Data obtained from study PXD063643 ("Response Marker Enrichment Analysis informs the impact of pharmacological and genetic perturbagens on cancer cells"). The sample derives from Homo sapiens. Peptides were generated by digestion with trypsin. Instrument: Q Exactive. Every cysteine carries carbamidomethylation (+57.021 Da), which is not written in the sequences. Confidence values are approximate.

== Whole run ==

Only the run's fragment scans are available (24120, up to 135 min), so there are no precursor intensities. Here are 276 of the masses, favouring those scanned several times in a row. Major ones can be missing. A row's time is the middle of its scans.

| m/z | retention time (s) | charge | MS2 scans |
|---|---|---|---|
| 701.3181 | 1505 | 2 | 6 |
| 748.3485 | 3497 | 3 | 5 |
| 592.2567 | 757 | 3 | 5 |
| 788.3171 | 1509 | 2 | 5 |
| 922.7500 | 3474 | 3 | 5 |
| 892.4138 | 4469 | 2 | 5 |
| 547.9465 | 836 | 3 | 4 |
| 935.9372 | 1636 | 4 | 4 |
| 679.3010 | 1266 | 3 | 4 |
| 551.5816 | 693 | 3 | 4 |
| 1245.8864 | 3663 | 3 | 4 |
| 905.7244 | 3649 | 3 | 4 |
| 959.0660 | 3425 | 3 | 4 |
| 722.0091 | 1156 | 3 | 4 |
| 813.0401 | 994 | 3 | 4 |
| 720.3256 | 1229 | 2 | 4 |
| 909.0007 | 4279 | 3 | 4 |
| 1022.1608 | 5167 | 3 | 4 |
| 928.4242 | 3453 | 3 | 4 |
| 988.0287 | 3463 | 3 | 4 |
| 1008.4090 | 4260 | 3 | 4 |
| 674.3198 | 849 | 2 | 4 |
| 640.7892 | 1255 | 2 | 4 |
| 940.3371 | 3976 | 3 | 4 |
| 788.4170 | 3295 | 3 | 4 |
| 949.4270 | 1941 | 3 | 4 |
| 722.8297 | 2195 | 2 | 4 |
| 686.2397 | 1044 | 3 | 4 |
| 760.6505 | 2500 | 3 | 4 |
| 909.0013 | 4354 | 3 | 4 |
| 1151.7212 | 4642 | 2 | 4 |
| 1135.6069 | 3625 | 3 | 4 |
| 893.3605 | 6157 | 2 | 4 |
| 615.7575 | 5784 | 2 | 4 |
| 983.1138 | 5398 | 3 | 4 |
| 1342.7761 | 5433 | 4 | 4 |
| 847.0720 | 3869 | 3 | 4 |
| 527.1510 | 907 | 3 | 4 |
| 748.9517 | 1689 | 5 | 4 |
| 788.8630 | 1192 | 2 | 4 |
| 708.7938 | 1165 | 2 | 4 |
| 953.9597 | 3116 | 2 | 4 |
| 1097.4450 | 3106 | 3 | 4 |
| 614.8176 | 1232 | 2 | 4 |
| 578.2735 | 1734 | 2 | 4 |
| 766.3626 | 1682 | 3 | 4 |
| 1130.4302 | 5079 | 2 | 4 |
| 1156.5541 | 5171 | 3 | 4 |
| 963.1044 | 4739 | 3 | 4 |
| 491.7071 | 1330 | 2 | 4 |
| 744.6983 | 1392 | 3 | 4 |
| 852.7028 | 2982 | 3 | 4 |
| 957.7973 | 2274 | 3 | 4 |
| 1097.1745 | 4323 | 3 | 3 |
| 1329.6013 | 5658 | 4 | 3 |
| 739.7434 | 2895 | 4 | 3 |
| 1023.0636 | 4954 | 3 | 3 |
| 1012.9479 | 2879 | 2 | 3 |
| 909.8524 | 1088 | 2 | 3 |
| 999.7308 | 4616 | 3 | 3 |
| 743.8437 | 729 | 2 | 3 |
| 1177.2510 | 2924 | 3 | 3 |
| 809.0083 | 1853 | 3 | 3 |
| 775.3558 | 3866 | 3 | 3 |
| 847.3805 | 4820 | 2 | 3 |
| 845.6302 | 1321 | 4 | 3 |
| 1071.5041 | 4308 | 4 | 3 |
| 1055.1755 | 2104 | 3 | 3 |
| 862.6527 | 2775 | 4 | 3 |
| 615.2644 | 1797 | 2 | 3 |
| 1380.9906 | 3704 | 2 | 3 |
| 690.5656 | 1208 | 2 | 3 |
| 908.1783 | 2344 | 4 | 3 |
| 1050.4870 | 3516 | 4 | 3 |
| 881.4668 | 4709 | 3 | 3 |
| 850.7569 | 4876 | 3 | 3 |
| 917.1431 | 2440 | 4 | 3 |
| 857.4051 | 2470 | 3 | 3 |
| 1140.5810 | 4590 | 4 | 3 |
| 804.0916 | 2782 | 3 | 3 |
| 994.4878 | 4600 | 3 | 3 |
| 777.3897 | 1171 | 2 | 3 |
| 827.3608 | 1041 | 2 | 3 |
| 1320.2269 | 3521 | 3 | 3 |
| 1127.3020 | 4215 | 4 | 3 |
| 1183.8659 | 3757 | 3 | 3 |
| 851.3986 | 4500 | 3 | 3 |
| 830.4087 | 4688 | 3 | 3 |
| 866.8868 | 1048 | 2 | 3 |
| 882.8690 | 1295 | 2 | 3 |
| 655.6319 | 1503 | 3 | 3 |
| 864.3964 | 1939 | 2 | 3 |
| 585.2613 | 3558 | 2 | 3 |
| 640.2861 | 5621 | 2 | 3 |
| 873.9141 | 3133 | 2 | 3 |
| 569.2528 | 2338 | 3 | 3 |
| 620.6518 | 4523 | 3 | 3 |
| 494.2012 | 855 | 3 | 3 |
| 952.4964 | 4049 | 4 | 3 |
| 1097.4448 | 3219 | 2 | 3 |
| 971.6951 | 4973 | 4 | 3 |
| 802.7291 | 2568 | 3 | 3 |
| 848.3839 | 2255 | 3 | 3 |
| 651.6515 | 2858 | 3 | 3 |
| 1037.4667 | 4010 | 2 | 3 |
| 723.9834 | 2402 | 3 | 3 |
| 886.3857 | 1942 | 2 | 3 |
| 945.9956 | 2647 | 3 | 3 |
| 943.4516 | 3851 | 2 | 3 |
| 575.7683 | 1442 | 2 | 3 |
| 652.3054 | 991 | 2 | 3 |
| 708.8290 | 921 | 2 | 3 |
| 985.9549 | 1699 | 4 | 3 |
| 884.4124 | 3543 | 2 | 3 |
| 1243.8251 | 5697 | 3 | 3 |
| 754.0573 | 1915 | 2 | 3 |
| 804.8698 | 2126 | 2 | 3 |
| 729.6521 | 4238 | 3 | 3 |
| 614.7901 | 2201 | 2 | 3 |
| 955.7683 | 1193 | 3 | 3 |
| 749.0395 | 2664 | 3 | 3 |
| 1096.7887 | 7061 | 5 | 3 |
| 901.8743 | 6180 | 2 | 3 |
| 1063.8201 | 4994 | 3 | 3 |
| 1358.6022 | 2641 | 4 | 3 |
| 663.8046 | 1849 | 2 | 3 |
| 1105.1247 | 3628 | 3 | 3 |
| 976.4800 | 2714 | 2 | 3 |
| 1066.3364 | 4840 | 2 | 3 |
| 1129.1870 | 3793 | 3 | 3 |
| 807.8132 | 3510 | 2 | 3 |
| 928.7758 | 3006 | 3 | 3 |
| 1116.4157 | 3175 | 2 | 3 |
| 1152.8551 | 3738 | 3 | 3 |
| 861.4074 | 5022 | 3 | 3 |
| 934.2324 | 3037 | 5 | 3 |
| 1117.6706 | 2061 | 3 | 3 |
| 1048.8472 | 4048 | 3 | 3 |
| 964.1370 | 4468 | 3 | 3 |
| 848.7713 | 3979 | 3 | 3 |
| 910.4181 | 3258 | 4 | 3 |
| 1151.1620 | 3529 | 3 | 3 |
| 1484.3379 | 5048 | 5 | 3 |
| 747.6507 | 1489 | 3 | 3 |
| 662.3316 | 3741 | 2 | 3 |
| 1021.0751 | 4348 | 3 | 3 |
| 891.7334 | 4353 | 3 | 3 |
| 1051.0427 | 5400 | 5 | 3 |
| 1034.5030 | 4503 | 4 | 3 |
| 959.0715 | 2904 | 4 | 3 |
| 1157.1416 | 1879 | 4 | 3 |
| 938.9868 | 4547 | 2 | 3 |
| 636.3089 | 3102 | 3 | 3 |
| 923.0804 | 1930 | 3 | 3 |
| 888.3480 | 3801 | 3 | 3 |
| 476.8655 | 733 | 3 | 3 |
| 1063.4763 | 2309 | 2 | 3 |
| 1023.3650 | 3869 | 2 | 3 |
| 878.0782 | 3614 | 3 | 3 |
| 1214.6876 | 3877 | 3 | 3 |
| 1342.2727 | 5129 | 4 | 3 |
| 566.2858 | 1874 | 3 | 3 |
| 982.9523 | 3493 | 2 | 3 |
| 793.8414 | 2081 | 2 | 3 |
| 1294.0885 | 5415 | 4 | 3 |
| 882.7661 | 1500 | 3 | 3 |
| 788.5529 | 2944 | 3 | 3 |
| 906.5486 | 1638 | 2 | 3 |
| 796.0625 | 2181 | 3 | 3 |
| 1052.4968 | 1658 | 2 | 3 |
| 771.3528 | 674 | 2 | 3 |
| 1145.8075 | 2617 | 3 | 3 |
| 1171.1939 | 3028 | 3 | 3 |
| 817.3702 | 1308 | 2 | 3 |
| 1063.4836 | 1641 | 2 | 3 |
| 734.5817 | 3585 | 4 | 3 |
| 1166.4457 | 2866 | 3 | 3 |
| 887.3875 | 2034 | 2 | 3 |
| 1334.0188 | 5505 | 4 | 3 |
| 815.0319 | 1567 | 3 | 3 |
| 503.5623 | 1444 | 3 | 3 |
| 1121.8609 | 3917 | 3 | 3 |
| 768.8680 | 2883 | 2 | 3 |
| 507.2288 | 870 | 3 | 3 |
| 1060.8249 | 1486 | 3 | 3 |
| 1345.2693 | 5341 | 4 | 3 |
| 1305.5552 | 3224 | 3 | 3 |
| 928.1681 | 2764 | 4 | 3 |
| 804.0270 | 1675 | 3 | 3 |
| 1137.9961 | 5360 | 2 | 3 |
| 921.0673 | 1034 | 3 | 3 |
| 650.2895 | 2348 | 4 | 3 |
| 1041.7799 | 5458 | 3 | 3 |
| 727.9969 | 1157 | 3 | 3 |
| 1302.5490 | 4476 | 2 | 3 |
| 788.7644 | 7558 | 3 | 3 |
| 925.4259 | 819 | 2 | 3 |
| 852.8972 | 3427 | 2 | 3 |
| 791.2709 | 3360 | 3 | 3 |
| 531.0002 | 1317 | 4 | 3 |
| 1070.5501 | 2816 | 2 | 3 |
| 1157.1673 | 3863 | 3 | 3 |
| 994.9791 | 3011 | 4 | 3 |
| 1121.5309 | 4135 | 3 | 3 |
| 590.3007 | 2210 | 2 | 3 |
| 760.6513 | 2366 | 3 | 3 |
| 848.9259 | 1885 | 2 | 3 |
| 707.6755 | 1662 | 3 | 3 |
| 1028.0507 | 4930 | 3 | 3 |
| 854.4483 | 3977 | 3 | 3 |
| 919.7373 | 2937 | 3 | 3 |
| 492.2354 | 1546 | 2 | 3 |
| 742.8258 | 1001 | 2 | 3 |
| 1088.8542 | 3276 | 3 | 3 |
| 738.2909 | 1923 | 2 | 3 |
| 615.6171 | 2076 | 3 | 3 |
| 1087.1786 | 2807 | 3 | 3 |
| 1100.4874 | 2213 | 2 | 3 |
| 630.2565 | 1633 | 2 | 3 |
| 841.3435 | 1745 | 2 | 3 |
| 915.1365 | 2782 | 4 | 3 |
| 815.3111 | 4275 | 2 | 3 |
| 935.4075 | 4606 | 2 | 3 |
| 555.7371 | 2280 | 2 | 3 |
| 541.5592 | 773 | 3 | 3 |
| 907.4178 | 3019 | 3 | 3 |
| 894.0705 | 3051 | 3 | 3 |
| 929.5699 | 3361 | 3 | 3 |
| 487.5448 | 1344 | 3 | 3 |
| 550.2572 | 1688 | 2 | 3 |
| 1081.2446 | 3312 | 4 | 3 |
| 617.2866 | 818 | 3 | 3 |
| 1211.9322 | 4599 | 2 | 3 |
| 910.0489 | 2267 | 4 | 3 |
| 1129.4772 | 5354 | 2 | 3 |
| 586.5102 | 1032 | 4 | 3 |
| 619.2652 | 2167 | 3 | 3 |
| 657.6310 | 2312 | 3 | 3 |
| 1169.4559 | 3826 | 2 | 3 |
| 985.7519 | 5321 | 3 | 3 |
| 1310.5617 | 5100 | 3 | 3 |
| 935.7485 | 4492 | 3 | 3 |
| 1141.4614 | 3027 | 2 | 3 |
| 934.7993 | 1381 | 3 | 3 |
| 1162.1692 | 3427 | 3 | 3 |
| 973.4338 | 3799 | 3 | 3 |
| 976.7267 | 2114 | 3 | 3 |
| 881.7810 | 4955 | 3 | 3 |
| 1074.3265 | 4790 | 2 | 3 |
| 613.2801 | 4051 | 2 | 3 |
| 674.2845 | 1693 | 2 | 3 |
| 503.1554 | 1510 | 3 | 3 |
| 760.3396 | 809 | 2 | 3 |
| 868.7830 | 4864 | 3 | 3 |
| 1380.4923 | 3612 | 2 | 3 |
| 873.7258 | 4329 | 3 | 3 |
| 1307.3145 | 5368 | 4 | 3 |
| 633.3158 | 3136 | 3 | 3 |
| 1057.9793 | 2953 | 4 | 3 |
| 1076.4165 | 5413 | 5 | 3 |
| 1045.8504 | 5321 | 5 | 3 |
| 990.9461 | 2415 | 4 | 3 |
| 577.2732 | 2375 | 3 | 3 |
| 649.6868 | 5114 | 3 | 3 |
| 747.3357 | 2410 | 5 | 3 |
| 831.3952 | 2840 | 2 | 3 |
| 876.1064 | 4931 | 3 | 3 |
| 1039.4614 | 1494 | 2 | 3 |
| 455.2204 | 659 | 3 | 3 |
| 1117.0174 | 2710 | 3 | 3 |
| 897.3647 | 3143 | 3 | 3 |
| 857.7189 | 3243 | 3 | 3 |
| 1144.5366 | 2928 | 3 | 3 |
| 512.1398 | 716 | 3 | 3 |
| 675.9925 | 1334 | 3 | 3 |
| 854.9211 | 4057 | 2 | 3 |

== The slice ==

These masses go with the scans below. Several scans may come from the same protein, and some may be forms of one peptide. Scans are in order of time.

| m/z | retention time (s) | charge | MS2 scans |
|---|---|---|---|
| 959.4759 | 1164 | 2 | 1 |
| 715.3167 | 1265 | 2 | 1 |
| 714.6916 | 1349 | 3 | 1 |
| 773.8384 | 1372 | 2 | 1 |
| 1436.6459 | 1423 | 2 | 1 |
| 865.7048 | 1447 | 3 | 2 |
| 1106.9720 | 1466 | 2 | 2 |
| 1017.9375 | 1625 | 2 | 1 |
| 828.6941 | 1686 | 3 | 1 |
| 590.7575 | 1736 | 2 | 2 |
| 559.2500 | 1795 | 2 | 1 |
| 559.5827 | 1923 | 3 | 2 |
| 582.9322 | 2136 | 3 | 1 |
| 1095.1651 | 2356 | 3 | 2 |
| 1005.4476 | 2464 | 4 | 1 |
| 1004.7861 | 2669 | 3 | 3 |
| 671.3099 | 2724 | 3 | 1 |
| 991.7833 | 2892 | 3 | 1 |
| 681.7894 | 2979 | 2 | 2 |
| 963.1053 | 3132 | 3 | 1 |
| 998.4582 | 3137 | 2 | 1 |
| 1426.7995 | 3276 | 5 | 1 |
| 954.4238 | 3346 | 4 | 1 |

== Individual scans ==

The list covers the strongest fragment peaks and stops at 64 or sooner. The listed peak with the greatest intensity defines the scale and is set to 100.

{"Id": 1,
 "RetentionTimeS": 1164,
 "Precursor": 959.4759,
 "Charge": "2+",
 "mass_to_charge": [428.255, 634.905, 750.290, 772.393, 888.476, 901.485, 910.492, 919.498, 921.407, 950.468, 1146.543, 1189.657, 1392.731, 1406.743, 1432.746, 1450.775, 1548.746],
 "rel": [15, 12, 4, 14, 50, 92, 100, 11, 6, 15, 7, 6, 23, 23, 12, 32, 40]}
Peptide call: SGPKPFSAPKPQTS(ph)PSPK
Posterior probability: 0.55
Other contenders: -
What each peak is: y4 at 428.255; b8 at 772.393; precursor-H3PO4++ at 910.492; y8 at 921.407; precursor-H2O++ at 950.468; y10 at 1146.543; b14-H3PO4 at 1392.731; y14-H3PO4 at 1450.775; y14 at 1548.746

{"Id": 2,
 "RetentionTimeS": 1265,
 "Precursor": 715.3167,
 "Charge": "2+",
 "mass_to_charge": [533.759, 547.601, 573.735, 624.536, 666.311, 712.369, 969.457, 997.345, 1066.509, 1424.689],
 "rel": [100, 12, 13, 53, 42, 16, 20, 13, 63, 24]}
Peptide call: S(ph)PVPPCPSPQQR
Posterior probability: 0.90
Other contenders: -
What each peak is: y9++ at 533.759; y6 at 712.369; y8 at 969.457; y9 at 1066.509

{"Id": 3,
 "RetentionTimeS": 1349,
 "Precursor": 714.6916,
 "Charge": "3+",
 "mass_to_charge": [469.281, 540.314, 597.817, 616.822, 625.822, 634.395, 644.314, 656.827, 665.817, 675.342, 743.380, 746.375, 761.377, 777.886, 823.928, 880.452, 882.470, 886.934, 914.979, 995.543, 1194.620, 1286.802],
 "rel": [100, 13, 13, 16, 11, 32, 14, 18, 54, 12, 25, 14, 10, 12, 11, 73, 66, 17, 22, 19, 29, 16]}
Peptide call: SKPS(ph)PQKDQALGDGIAPPQK
Posterior probability: 0.85
Other contenders: -
What each peak is: y4 at 469.281; y5 at 540.314; y12++ at 597.817; y9 at 882.470; y18-H3PO4++ at 914.979; y10 at 995.543

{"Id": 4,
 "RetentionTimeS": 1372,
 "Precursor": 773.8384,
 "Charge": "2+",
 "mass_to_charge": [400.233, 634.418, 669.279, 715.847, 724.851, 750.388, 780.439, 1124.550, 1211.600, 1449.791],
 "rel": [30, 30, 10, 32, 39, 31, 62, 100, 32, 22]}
Peptide call: S(ph)PASPSCPSPVPQR
Posterior probability: 0.80
Other contenders: SPAS(ph)PSCPSPVPQR, 0.10
The doubt is over which residue is modified.
What each peak is under the best match: y3 at 400.233; b7-H3PO4 at 669.279; precursor-H3PO4++ at 724.851; y7 at 780.439; y10 at 1124.550; y11 at 1211.600

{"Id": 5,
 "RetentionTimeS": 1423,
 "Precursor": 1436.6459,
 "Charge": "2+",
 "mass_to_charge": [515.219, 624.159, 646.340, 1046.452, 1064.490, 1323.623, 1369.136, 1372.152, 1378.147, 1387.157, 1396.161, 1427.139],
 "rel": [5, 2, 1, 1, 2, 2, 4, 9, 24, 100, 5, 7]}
Peptide call: RGEGDAPFSEPGTTSTQRPSS(ph)PETATK picked at isotope +1
Posterior probability: 0.30
Other contenders: RGEGDAPFSEPGTTS(ph)TQRPSSPETATK picked at isotope +1, 0.10; RGEGDAPFSEPGTTSTQRPS(ph)SPETATK picked at isotope +1, 0.05
The doubt is over which residue is modified.
What each peak is under the best match: b5 at 515.219; y6 at 646.340; b10 at 1046.452; b21-H3PO4++ at 1064.490; precursor-H3PO4++ at 1387.157; precursor-H2O++ at 1427.139

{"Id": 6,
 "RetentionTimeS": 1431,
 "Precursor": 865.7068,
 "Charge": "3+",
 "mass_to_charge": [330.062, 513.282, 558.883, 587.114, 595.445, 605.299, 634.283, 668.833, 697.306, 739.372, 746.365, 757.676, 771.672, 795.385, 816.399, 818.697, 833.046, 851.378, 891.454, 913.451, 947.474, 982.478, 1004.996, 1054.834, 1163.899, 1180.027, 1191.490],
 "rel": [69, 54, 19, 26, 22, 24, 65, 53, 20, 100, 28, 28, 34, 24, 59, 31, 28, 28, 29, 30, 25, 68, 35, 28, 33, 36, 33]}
Peptide call: not identified

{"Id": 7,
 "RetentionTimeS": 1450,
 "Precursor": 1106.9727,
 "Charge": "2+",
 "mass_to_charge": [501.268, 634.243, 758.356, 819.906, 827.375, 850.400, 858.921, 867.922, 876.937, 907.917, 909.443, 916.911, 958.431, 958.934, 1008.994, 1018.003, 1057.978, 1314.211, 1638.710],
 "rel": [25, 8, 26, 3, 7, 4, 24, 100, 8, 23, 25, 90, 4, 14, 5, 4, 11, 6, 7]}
Peptide call: AQT(ph)PPGPSLSGSKS(ph)PCPQEK
Posterior probability: 0.70
Other contenders: AQT(ph)PPGPSLSGS(ph)KSPCPQEK, 0.10; AQT(ph)PPGPSLS(ph)GSKSPCPQEK, 0.05
The doubt is over which residue is modified.
What each peak is under the best match: y4 at 501.268; y11-NH3++ at 634.243; y6 at 758.356; y7-H3PO4 at 827.375; y17-H3PO4++ at 867.922; y17-H2O++ at 907.917; y17++ at 916.911; y18-H3PO4++ at 958.431; precursor-H3PO4++ at 1057.978; y15 at 1638.710

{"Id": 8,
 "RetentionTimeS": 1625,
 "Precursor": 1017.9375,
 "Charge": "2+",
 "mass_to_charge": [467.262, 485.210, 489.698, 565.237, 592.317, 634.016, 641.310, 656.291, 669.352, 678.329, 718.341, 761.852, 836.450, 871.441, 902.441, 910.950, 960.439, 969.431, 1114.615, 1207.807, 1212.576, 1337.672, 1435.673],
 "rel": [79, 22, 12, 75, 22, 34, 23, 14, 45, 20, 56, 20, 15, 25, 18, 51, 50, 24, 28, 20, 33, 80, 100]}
Peptide call: QNTASPGS(ph)PVNSHLPGS(ph)PK
Posterior probability: 0.90
Other contenders: -
What each peak is: y5-H3PO4 at 467.262; y5 at 565.237; y12-H3PO4++ at 641.310; b7 at 656.291; y6 at 678.329; y14-H3PO4++ at 718.341; y15-H3PO4++ at 761.852; y11-H3PO4 at 1114.615; y11 at 1212.576; y14-H3PO4 at 1435.673

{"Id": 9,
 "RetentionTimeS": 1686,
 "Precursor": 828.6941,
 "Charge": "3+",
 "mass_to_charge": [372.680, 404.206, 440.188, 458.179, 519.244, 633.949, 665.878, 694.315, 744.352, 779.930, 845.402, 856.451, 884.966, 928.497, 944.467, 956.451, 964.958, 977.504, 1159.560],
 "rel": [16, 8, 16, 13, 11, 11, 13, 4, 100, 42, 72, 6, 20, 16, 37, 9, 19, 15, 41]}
Peptide call: QGGSQPSSFS(ph)PGQSQVTPQDQEK
Posterior probability: 0.65
Other contenders: QGGSQPSS(ph)FSPGQSQVTPQDQEK, 0.15; QGGSQPS(ph)SFSPGQSQVTPQDQEK, 0.05
The doubt is over which residue is modified.
What each peak is under the best match: y6++ at 372.680; b5-H2O at 440.188; y4 at 519.244; y6 at 744.352; y7 at 845.402; y8 at 944.467; y18-H3PO4++ at 964.958; y10 at 1159.560

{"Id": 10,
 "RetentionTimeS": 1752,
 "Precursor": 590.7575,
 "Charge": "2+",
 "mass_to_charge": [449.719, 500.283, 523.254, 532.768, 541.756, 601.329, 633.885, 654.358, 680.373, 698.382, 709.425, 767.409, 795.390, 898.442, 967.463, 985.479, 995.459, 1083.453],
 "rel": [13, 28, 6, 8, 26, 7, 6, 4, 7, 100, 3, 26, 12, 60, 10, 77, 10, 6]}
Peptide call: PSMS(ph)PTPLDR
Posterior probability: 0.90
Other contenders: -
What each peak is: y8-H3PO4++ at 449.719; y4 at 500.283; y5 at 601.329; y6-H2O at 680.373; y6 at 698.382; y7-H3PO4 at 767.409; y8-H3PO4 at 898.442; y9-H3PO4 at 985.479; y9 at 1083.453

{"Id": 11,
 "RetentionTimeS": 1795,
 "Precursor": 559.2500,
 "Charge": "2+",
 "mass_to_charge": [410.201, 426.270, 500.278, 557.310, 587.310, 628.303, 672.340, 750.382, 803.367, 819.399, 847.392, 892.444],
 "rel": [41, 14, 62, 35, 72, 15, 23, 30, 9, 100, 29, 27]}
Peptide call: SLS(ph)YSPVER
Posterior probability: 0.98
Other contenders: -
What each peak is: y7-H3PO4++ at 410.201; y4 at 500.278; y5 at 587.310; y6 at 750.382; y7-H3PO4 at 819.399

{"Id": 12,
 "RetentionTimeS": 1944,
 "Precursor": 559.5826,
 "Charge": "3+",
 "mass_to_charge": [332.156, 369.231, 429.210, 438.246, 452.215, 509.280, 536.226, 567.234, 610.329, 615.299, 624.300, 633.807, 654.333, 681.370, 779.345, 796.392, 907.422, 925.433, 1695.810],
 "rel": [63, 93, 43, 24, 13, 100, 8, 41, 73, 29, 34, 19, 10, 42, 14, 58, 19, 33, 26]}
Peptide call: M(ox)ALPPQEDATAS(ph)PPR
Posterior probability: 0.99
Other contenders: -
What each peak is: y3 at 369.231; b4 at 429.210; y4-H3PO4 at 438.246; PPQE internal at 452.215; y5-H3PO4 at 509.280; y4 at 536.226; y10-H2O++ at 567.234; y6-H3PO4 at 610.329; y12-H3PO4++ at 624.300; b6 at 654.333; y7-H3PO4 at 681.370; y7 at 779.345; y8-H3PO4 at 796.392; y9-H3PO4 at 925.433

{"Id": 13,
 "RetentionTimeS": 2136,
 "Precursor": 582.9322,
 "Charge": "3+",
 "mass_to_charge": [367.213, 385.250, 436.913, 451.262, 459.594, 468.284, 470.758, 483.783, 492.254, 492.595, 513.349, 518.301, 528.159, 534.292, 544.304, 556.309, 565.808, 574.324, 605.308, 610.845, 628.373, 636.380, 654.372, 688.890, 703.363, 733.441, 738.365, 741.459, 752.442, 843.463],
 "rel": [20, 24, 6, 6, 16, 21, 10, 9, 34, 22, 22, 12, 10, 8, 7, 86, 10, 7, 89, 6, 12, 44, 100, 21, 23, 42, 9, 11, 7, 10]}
Peptide call: SSS(ph)PVTELASRS(ph)PIR
Posterior probability: 0.30
Other contenders: S(ph)SSPVTELASRS(ph)PIR, 0.10; SS(ph)SPVTELASRS(ph)PIR, 0.05; SSS(ph)PVTELAS(ph)RSPIR, 0.05
The doubt is over which residue is modified.
What each peak is under the best match: y3 at 385.250; y10-H3PO4++ at 556.309; y10++ at 605.308; y12-H3PO4++ at 654.372; y12++ at 703.363

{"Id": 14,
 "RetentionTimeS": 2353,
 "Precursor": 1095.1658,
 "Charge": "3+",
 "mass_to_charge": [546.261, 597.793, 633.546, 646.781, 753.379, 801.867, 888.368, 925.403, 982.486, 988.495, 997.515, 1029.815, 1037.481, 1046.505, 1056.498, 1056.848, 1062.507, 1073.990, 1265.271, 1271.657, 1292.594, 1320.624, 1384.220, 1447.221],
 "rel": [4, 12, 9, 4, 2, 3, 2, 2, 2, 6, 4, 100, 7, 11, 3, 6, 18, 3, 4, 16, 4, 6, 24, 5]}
Peptide call: HGGS(ph)PQPLATTPLSQEPVNPPSEAS(ph)PTRDR
Posterior probability: 0.45
Other contenders: HGGS(ph)PQPLATTPLSQEPVNPPS(ph)EASPTRDR, 0.10; HGGS(ph)PQPLATTPLSQEPVNPPSEASPT(ph)RDR, 0.05
The doubt is over which residue is modified.
What each peak is under the best match: y11-H3PO4++ at 597.793; y11++ at 646.781; y14++ at 801.867; b9 at 925.403; precursor-H3PO4+++ at 1062.507; y24-H3PO4++ at 1271.657; y24++ at 1320.624; y26-H3PO4++ at 1384.220

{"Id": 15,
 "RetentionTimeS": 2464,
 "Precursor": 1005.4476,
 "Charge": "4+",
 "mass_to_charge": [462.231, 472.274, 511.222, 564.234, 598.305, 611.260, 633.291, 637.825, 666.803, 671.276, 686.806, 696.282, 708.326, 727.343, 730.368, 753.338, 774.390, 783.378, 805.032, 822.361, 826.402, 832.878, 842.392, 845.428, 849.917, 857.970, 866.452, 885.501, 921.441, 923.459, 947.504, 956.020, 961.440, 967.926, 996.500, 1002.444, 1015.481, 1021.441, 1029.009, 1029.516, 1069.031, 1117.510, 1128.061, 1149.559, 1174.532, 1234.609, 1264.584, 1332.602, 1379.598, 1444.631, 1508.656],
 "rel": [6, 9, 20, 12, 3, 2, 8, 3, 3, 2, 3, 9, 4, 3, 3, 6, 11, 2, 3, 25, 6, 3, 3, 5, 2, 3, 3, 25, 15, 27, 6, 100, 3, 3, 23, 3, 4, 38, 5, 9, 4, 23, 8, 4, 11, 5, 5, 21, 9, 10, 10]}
Peptide call: RRTS(ph)DPSAAVNHVSSTTSLGENYEDDDLVNSDEVMK
Posterior probability: 0.55
Other contenders: RRT(ph)SDPSAAVNHVSSTTSLGENYEDDDLVNSDEVMK, 0.30
The doubt is over which residue is modified.
What each peak is under the best match: b4-NH3 at 564.234; b5-H3PO4 at 598.305; b12-H3PO4++ at 637.825; b12++ at 686.806; b5 at 696.282; y6 at 708.326; b13-H2O++ at 727.343; b15-H3PO4++ at 774.390; y7 at 822.361; y8 at 921.441; b18++ at 967.926; b19-H2O++ at 1015.481; b21++ at 1117.510; y10 at 1149.559; b22++ at 1174.532; y11 at 1264.584; y12 at 1379.598; y13 at 1508.656

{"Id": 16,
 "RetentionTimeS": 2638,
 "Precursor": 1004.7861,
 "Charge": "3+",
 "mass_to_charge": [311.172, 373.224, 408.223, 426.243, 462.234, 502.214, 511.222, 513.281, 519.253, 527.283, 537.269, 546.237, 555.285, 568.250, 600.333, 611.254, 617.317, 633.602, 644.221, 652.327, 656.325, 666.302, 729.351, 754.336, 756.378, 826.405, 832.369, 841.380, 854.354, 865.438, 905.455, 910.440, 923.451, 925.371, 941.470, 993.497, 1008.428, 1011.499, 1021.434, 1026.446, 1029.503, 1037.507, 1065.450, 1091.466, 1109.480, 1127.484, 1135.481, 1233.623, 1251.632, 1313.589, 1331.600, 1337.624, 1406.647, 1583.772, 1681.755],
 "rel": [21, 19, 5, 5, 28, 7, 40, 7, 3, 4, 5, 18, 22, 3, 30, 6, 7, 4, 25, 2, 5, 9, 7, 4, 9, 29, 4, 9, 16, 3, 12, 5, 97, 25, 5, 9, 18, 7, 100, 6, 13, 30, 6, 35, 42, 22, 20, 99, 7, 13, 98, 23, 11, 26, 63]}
Peptide call: HGGS(ph)PQPLATTPLSQEPVNPPSEAS(ph)PTR
Posterior probability: 0.90
Other contenders: -
What each peak is: PVN internal at 311.172; y3 at 373.224; PVNP internal at 408.223; y9-H3PO4++ at 462.234; y9-H2O++ at 502.214; y9++ at 511.222; y5-H3PO4 at 513.281; y10-H3PO4++ at 519.253; b6-H3PO4 at 546.237; y10++ at 568.250; y5 at 611.254; y12-H3PO4++ at 617.317; b6 at 644.221; PLSQEP internal at 652.327; y12++ at 666.302; y7-H3PO4 at 729.351; b8-H3PO4 at 756.378; y8-H3PO4 at 826.405; b16-H2O++ at 832.369; b16++ at 841.380; b8 at 854.354; y9-H3PO4 at 923.451; b10-H2O at 1008.428; y9 at 1021.434; b10 at 1026.446; b11-H3PO4 at 1029.503; y10-H3PO4 at 1037.507; b11-H2O at 1109.480; b11 at 1127.484; y10 at 1135.481; y12-H3PO4 at 1233.623; y12-H2O at 1313.589; y12 at 1331.600; b13 at 1337.624; b14-H2O at 1406.647; b16-H3PO4 at 1583.772; b16 at 1681.755

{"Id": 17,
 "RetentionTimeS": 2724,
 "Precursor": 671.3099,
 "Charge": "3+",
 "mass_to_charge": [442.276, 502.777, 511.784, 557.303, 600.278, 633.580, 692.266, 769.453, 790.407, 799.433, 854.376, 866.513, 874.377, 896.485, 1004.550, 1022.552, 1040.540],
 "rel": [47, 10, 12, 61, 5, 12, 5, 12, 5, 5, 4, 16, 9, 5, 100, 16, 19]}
Peptide call: AGM(ox)SSNQSISS(ph)PVLDAVPR
Posterior probability: 0.80
Other contenders: AGM(ox)SSNQSIS(ph)SPVLDAVPR, 0.10
The doubt is over which residue is modified.
What each peak is under the best match: y4 at 442.276; y10-H3PO4++ at 511.784; y5 at 557.303; b7 at 692.266; y7 at 769.453; y8 at 866.513; b9-H2O at 874.377; y10-H3PO4 at 1022.552

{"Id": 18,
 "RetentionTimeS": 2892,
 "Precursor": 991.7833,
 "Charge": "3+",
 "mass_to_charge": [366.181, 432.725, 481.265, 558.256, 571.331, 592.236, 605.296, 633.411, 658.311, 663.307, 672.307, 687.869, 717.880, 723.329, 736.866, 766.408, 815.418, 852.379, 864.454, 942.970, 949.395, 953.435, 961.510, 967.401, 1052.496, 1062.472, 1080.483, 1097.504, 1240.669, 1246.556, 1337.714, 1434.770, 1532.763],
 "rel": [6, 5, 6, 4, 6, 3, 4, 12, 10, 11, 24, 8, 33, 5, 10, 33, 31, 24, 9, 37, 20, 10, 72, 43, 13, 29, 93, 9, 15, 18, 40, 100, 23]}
Peptide call: EVHDELEDLPS(ph)PPPPLS(ph)PPPTTSPHK
Posterior probability: 0.90
Other contenders: -
What each peak is: b3 at 366.181; y8++ at 432.725; y9++ at 481.265; b5-H2O at 592.236; b12-H3PO4++ at 672.307; y14-H3PO4++ at 717.880; b6 at 723.329; y15-H3PO4++ at 766.408; y15++ at 815.418; b7 at 852.379; y8 at 864.454; b8-H2O at 949.395; y9 at 961.510; b8 at 967.401; y19-H2O++ at 1052.496; b9-H2O at 1062.472; b9 at 1080.483; y12-H3PO4 at 1240.669; b11-H3PO4 at 1246.556; y13-H3PO4 at 1337.714; y14-H3PO4 at 1434.770; y14 at 1532.763

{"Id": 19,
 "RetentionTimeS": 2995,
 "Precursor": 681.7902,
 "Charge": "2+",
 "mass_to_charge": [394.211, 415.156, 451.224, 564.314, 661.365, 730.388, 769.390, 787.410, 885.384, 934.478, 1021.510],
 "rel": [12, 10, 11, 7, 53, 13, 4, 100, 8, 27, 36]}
Peptide call: ENSFGS(ph)PLEFR
Posterior probability: 0.99
Other contenders: -
What each peak is: y7-H3PO4++ at 394.211; y3 at 451.224; y4 at 564.314; y5 at 661.365; y6-H3PO4 at 730.388; y7-H3PO4 at 787.410; y7 at 885.384; y8-H3PO4 at 934.478; y9-H3PO4 at 1021.510

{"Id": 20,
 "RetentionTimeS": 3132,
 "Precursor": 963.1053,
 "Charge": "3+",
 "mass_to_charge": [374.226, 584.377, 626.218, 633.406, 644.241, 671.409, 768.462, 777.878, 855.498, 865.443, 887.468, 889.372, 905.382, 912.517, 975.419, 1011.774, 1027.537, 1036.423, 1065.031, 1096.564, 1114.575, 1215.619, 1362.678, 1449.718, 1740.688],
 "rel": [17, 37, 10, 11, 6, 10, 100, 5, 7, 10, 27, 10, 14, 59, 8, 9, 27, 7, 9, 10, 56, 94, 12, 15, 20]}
Peptide call: MQNNSSPSIS(ph)PNTSFTSDGSPSPLGGIK
Posterior probability: 0.40
Other contenders: MQNNSS(ph)PSISPNTSFTSDGSPSPLGGIK, 0.35; MQNNS(ph)SPSISPNTSFTSDGSPSPLGGIK, 0.10; MQNNSSPS(ph)ISPNTSFTSDGSPSPLGGIK, 0.05
The doubt is over which residue is modified.
What each peak is under the best match: y6 at 584.377; b6-H2O at 644.241; y7 at 671.409; y8 at 768.462; y9 at 855.498; y10 at 912.517; y11 at 1027.537; y12-H2O at 1096.564; y12 at 1114.575; y13 at 1215.619; y14 at 1362.678; y15 at 1449.718

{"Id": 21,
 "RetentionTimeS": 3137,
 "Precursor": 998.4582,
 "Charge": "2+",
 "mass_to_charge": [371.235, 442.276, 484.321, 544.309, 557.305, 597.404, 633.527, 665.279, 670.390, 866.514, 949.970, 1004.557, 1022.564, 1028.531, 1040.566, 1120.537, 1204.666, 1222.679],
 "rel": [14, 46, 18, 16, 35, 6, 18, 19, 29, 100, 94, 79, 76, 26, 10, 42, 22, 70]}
Peptide call: AGMSSNQSISS(ph)PVLDAVPR
Posterior probability: 0.85
Other contenders: AGMSSNQSIS(ph)SPVLDAVPR, 0.05
The doubt is over which residue is modified.
What each peak is under the best match: y3 at 371.235; y4 at 442.276; y5 at 557.305; y6 at 670.390; y8 at 866.514; y10-H3PO4 at 1022.564; y10 at 1120.537; y12-H3PO4 at 1222.679

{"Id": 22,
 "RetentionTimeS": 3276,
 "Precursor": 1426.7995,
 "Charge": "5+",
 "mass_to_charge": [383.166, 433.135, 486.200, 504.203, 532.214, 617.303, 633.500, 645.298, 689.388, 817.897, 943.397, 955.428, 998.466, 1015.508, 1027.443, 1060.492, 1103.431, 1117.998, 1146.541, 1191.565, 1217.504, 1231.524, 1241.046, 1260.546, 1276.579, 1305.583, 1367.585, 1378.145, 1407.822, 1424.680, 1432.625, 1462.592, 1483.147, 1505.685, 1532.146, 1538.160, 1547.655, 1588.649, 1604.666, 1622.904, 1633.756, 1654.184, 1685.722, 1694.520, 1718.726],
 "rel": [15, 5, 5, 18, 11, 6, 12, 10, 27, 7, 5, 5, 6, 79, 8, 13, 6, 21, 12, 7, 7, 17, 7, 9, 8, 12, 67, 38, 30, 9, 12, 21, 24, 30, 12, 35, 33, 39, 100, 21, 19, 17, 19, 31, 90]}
Peptide call: not identified

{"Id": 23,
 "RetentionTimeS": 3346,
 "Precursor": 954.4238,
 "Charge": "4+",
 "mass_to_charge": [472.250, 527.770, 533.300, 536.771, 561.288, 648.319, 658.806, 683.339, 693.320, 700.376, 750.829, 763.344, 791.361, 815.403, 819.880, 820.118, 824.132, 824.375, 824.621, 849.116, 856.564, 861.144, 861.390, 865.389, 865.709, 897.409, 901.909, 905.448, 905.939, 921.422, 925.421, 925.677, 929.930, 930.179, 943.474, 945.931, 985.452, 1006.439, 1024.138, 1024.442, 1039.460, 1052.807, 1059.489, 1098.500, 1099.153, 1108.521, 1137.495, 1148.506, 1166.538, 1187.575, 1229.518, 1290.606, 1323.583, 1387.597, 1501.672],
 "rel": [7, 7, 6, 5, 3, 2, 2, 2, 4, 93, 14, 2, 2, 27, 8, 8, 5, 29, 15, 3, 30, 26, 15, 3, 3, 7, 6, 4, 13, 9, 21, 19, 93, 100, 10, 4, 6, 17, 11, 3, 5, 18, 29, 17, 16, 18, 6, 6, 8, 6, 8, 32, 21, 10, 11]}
Peptide call: LYFHSDTCLPLRPQEMEVDS(ph)EDEKDPEWLR
Posterior probability: 0.90
Other contenders: -
What each peak is: y7++ at 472.250; y8-H2O++ at 527.770; y8++ at 536.771; b4 at 561.288; b5 at 648.319; y10++ at 658.806; y5-NH3 at 683.339; y11-H3PO4++ at 693.320; y5 at 700.376; y12-H3PO4++ at 750.829; b6 at 763.344; y6 at 815.403; precursor-H3PO4++++ at 929.930; precursor-H3PO4++++ isotope at 930.179; b17++ at 1059.489; b9 at 1137.495; b19++ at 1166.538; y9 at 1187.575; y21-H3PO4++ at 1290.606; b23-H3PO4++ at 1387.597

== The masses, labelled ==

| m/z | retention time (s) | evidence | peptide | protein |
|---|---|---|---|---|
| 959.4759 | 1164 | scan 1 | SGPKPFSAPKPQTS(ph)PSPK (uncertain) | CAP1, if the peptide is right |
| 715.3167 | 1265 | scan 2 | S(ph)PVPPCPSPQQR | TBKBP1 |
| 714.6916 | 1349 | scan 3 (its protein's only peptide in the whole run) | SKPS(ph)PQKDQALGDGIAPPQK | USP42 (rests on one peptide) |
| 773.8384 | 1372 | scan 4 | S(ph)PASPSCPSPVPQR (site uncertain) | TBKBP1 |
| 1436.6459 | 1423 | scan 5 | RGEGDAPFSEPGTTSTQRPSS(ph)PETATK picked at isotope +1 (only a guess) | SRRM2, if the peptide is right |
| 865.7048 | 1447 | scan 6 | unknown | - |
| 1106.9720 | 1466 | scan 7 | AQT(ph)PPGPSLSGSKS(ph)PCPQEK (site uncertain) | SRRM2 |
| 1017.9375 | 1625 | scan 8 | QNTASPGS(ph)PVNSHLPGS(ph)PK | PSD4 |
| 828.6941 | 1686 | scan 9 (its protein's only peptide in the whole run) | QGGSQPSSFS(ph)PGQSQVTPQDQEK (site uncertain) | CSTF2T (rests on one peptide) |
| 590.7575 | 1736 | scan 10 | PSMS(ph)PTPLDR | SRRM2 |
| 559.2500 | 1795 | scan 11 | SLS(ph)YSPVER | SRRM2 |
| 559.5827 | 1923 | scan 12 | M(ox)ALPPQEDATAS(ph)PPR | SRRM2 |
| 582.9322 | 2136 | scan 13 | SSS(ph)PVTELASRS(ph)PIR (only a guess) | SRRM2, if the peptide is right |
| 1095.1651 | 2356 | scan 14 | HGGS(ph)PQPLATTPLSQEPVNPPSEAS(ph)PTRDR (only a guess) | SRRM2, if the peptide is right |
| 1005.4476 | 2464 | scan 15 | RRTS(ph)DPSAAVNHVSSTTSLGENYEDDDLVNSDEVMK (site uncertain) | ATL2 |
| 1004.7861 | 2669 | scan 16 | HGGS(ph)PQPLATTPLSQEPVNPPSEAS(ph)PTR | SRRM2 |
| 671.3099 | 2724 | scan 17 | AGM(ox)SSNQSISS(ph)PVLDAVPR (site uncertain) | SRRM2 |
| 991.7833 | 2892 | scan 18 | EVHDELEDLPS(ph)PPPPLS(ph)PPPTTSPHK | GPHN |
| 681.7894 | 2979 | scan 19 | ENSFGS(ph)PLEFR | SRRM2 |
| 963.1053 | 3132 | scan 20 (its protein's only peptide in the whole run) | MQNNSSPSIS(ph)PNTSFTSDGSPSPLGGIK (site uncertain) | XRN2 (rests on one peptide) |
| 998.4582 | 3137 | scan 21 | AGMSSNQSISS(ph)PVLDAVPR (site uncertain) | SRRM2 |
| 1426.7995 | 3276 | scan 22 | unknown | - |
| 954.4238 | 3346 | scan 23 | LYFHSDTCLPLRPQEMEVDS(ph)EDEKDPEWLR | SUZ12 |

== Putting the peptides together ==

- Scans 2 and 4: 2 peptides of TANK-binding kinase 1-binding protein 1 (TBKBP1, A7MCY6). These scans cover residues 372-383 and 385-398 of its 615 residues.
- Scans 7, 10, 11, 12, 16, 17, 19 and 21: 7 peptides of Serine/arginine repetitive matrix protein 2 (SRRM2, Q9UQ35). These scans cover residues 374-401, 1001-1020, 1168-1182, 1324-1334, 1394-1412, 2120-2129 and 2690-2698 of its 2752 residues. Scans 5, 13 and 14 may belong here too.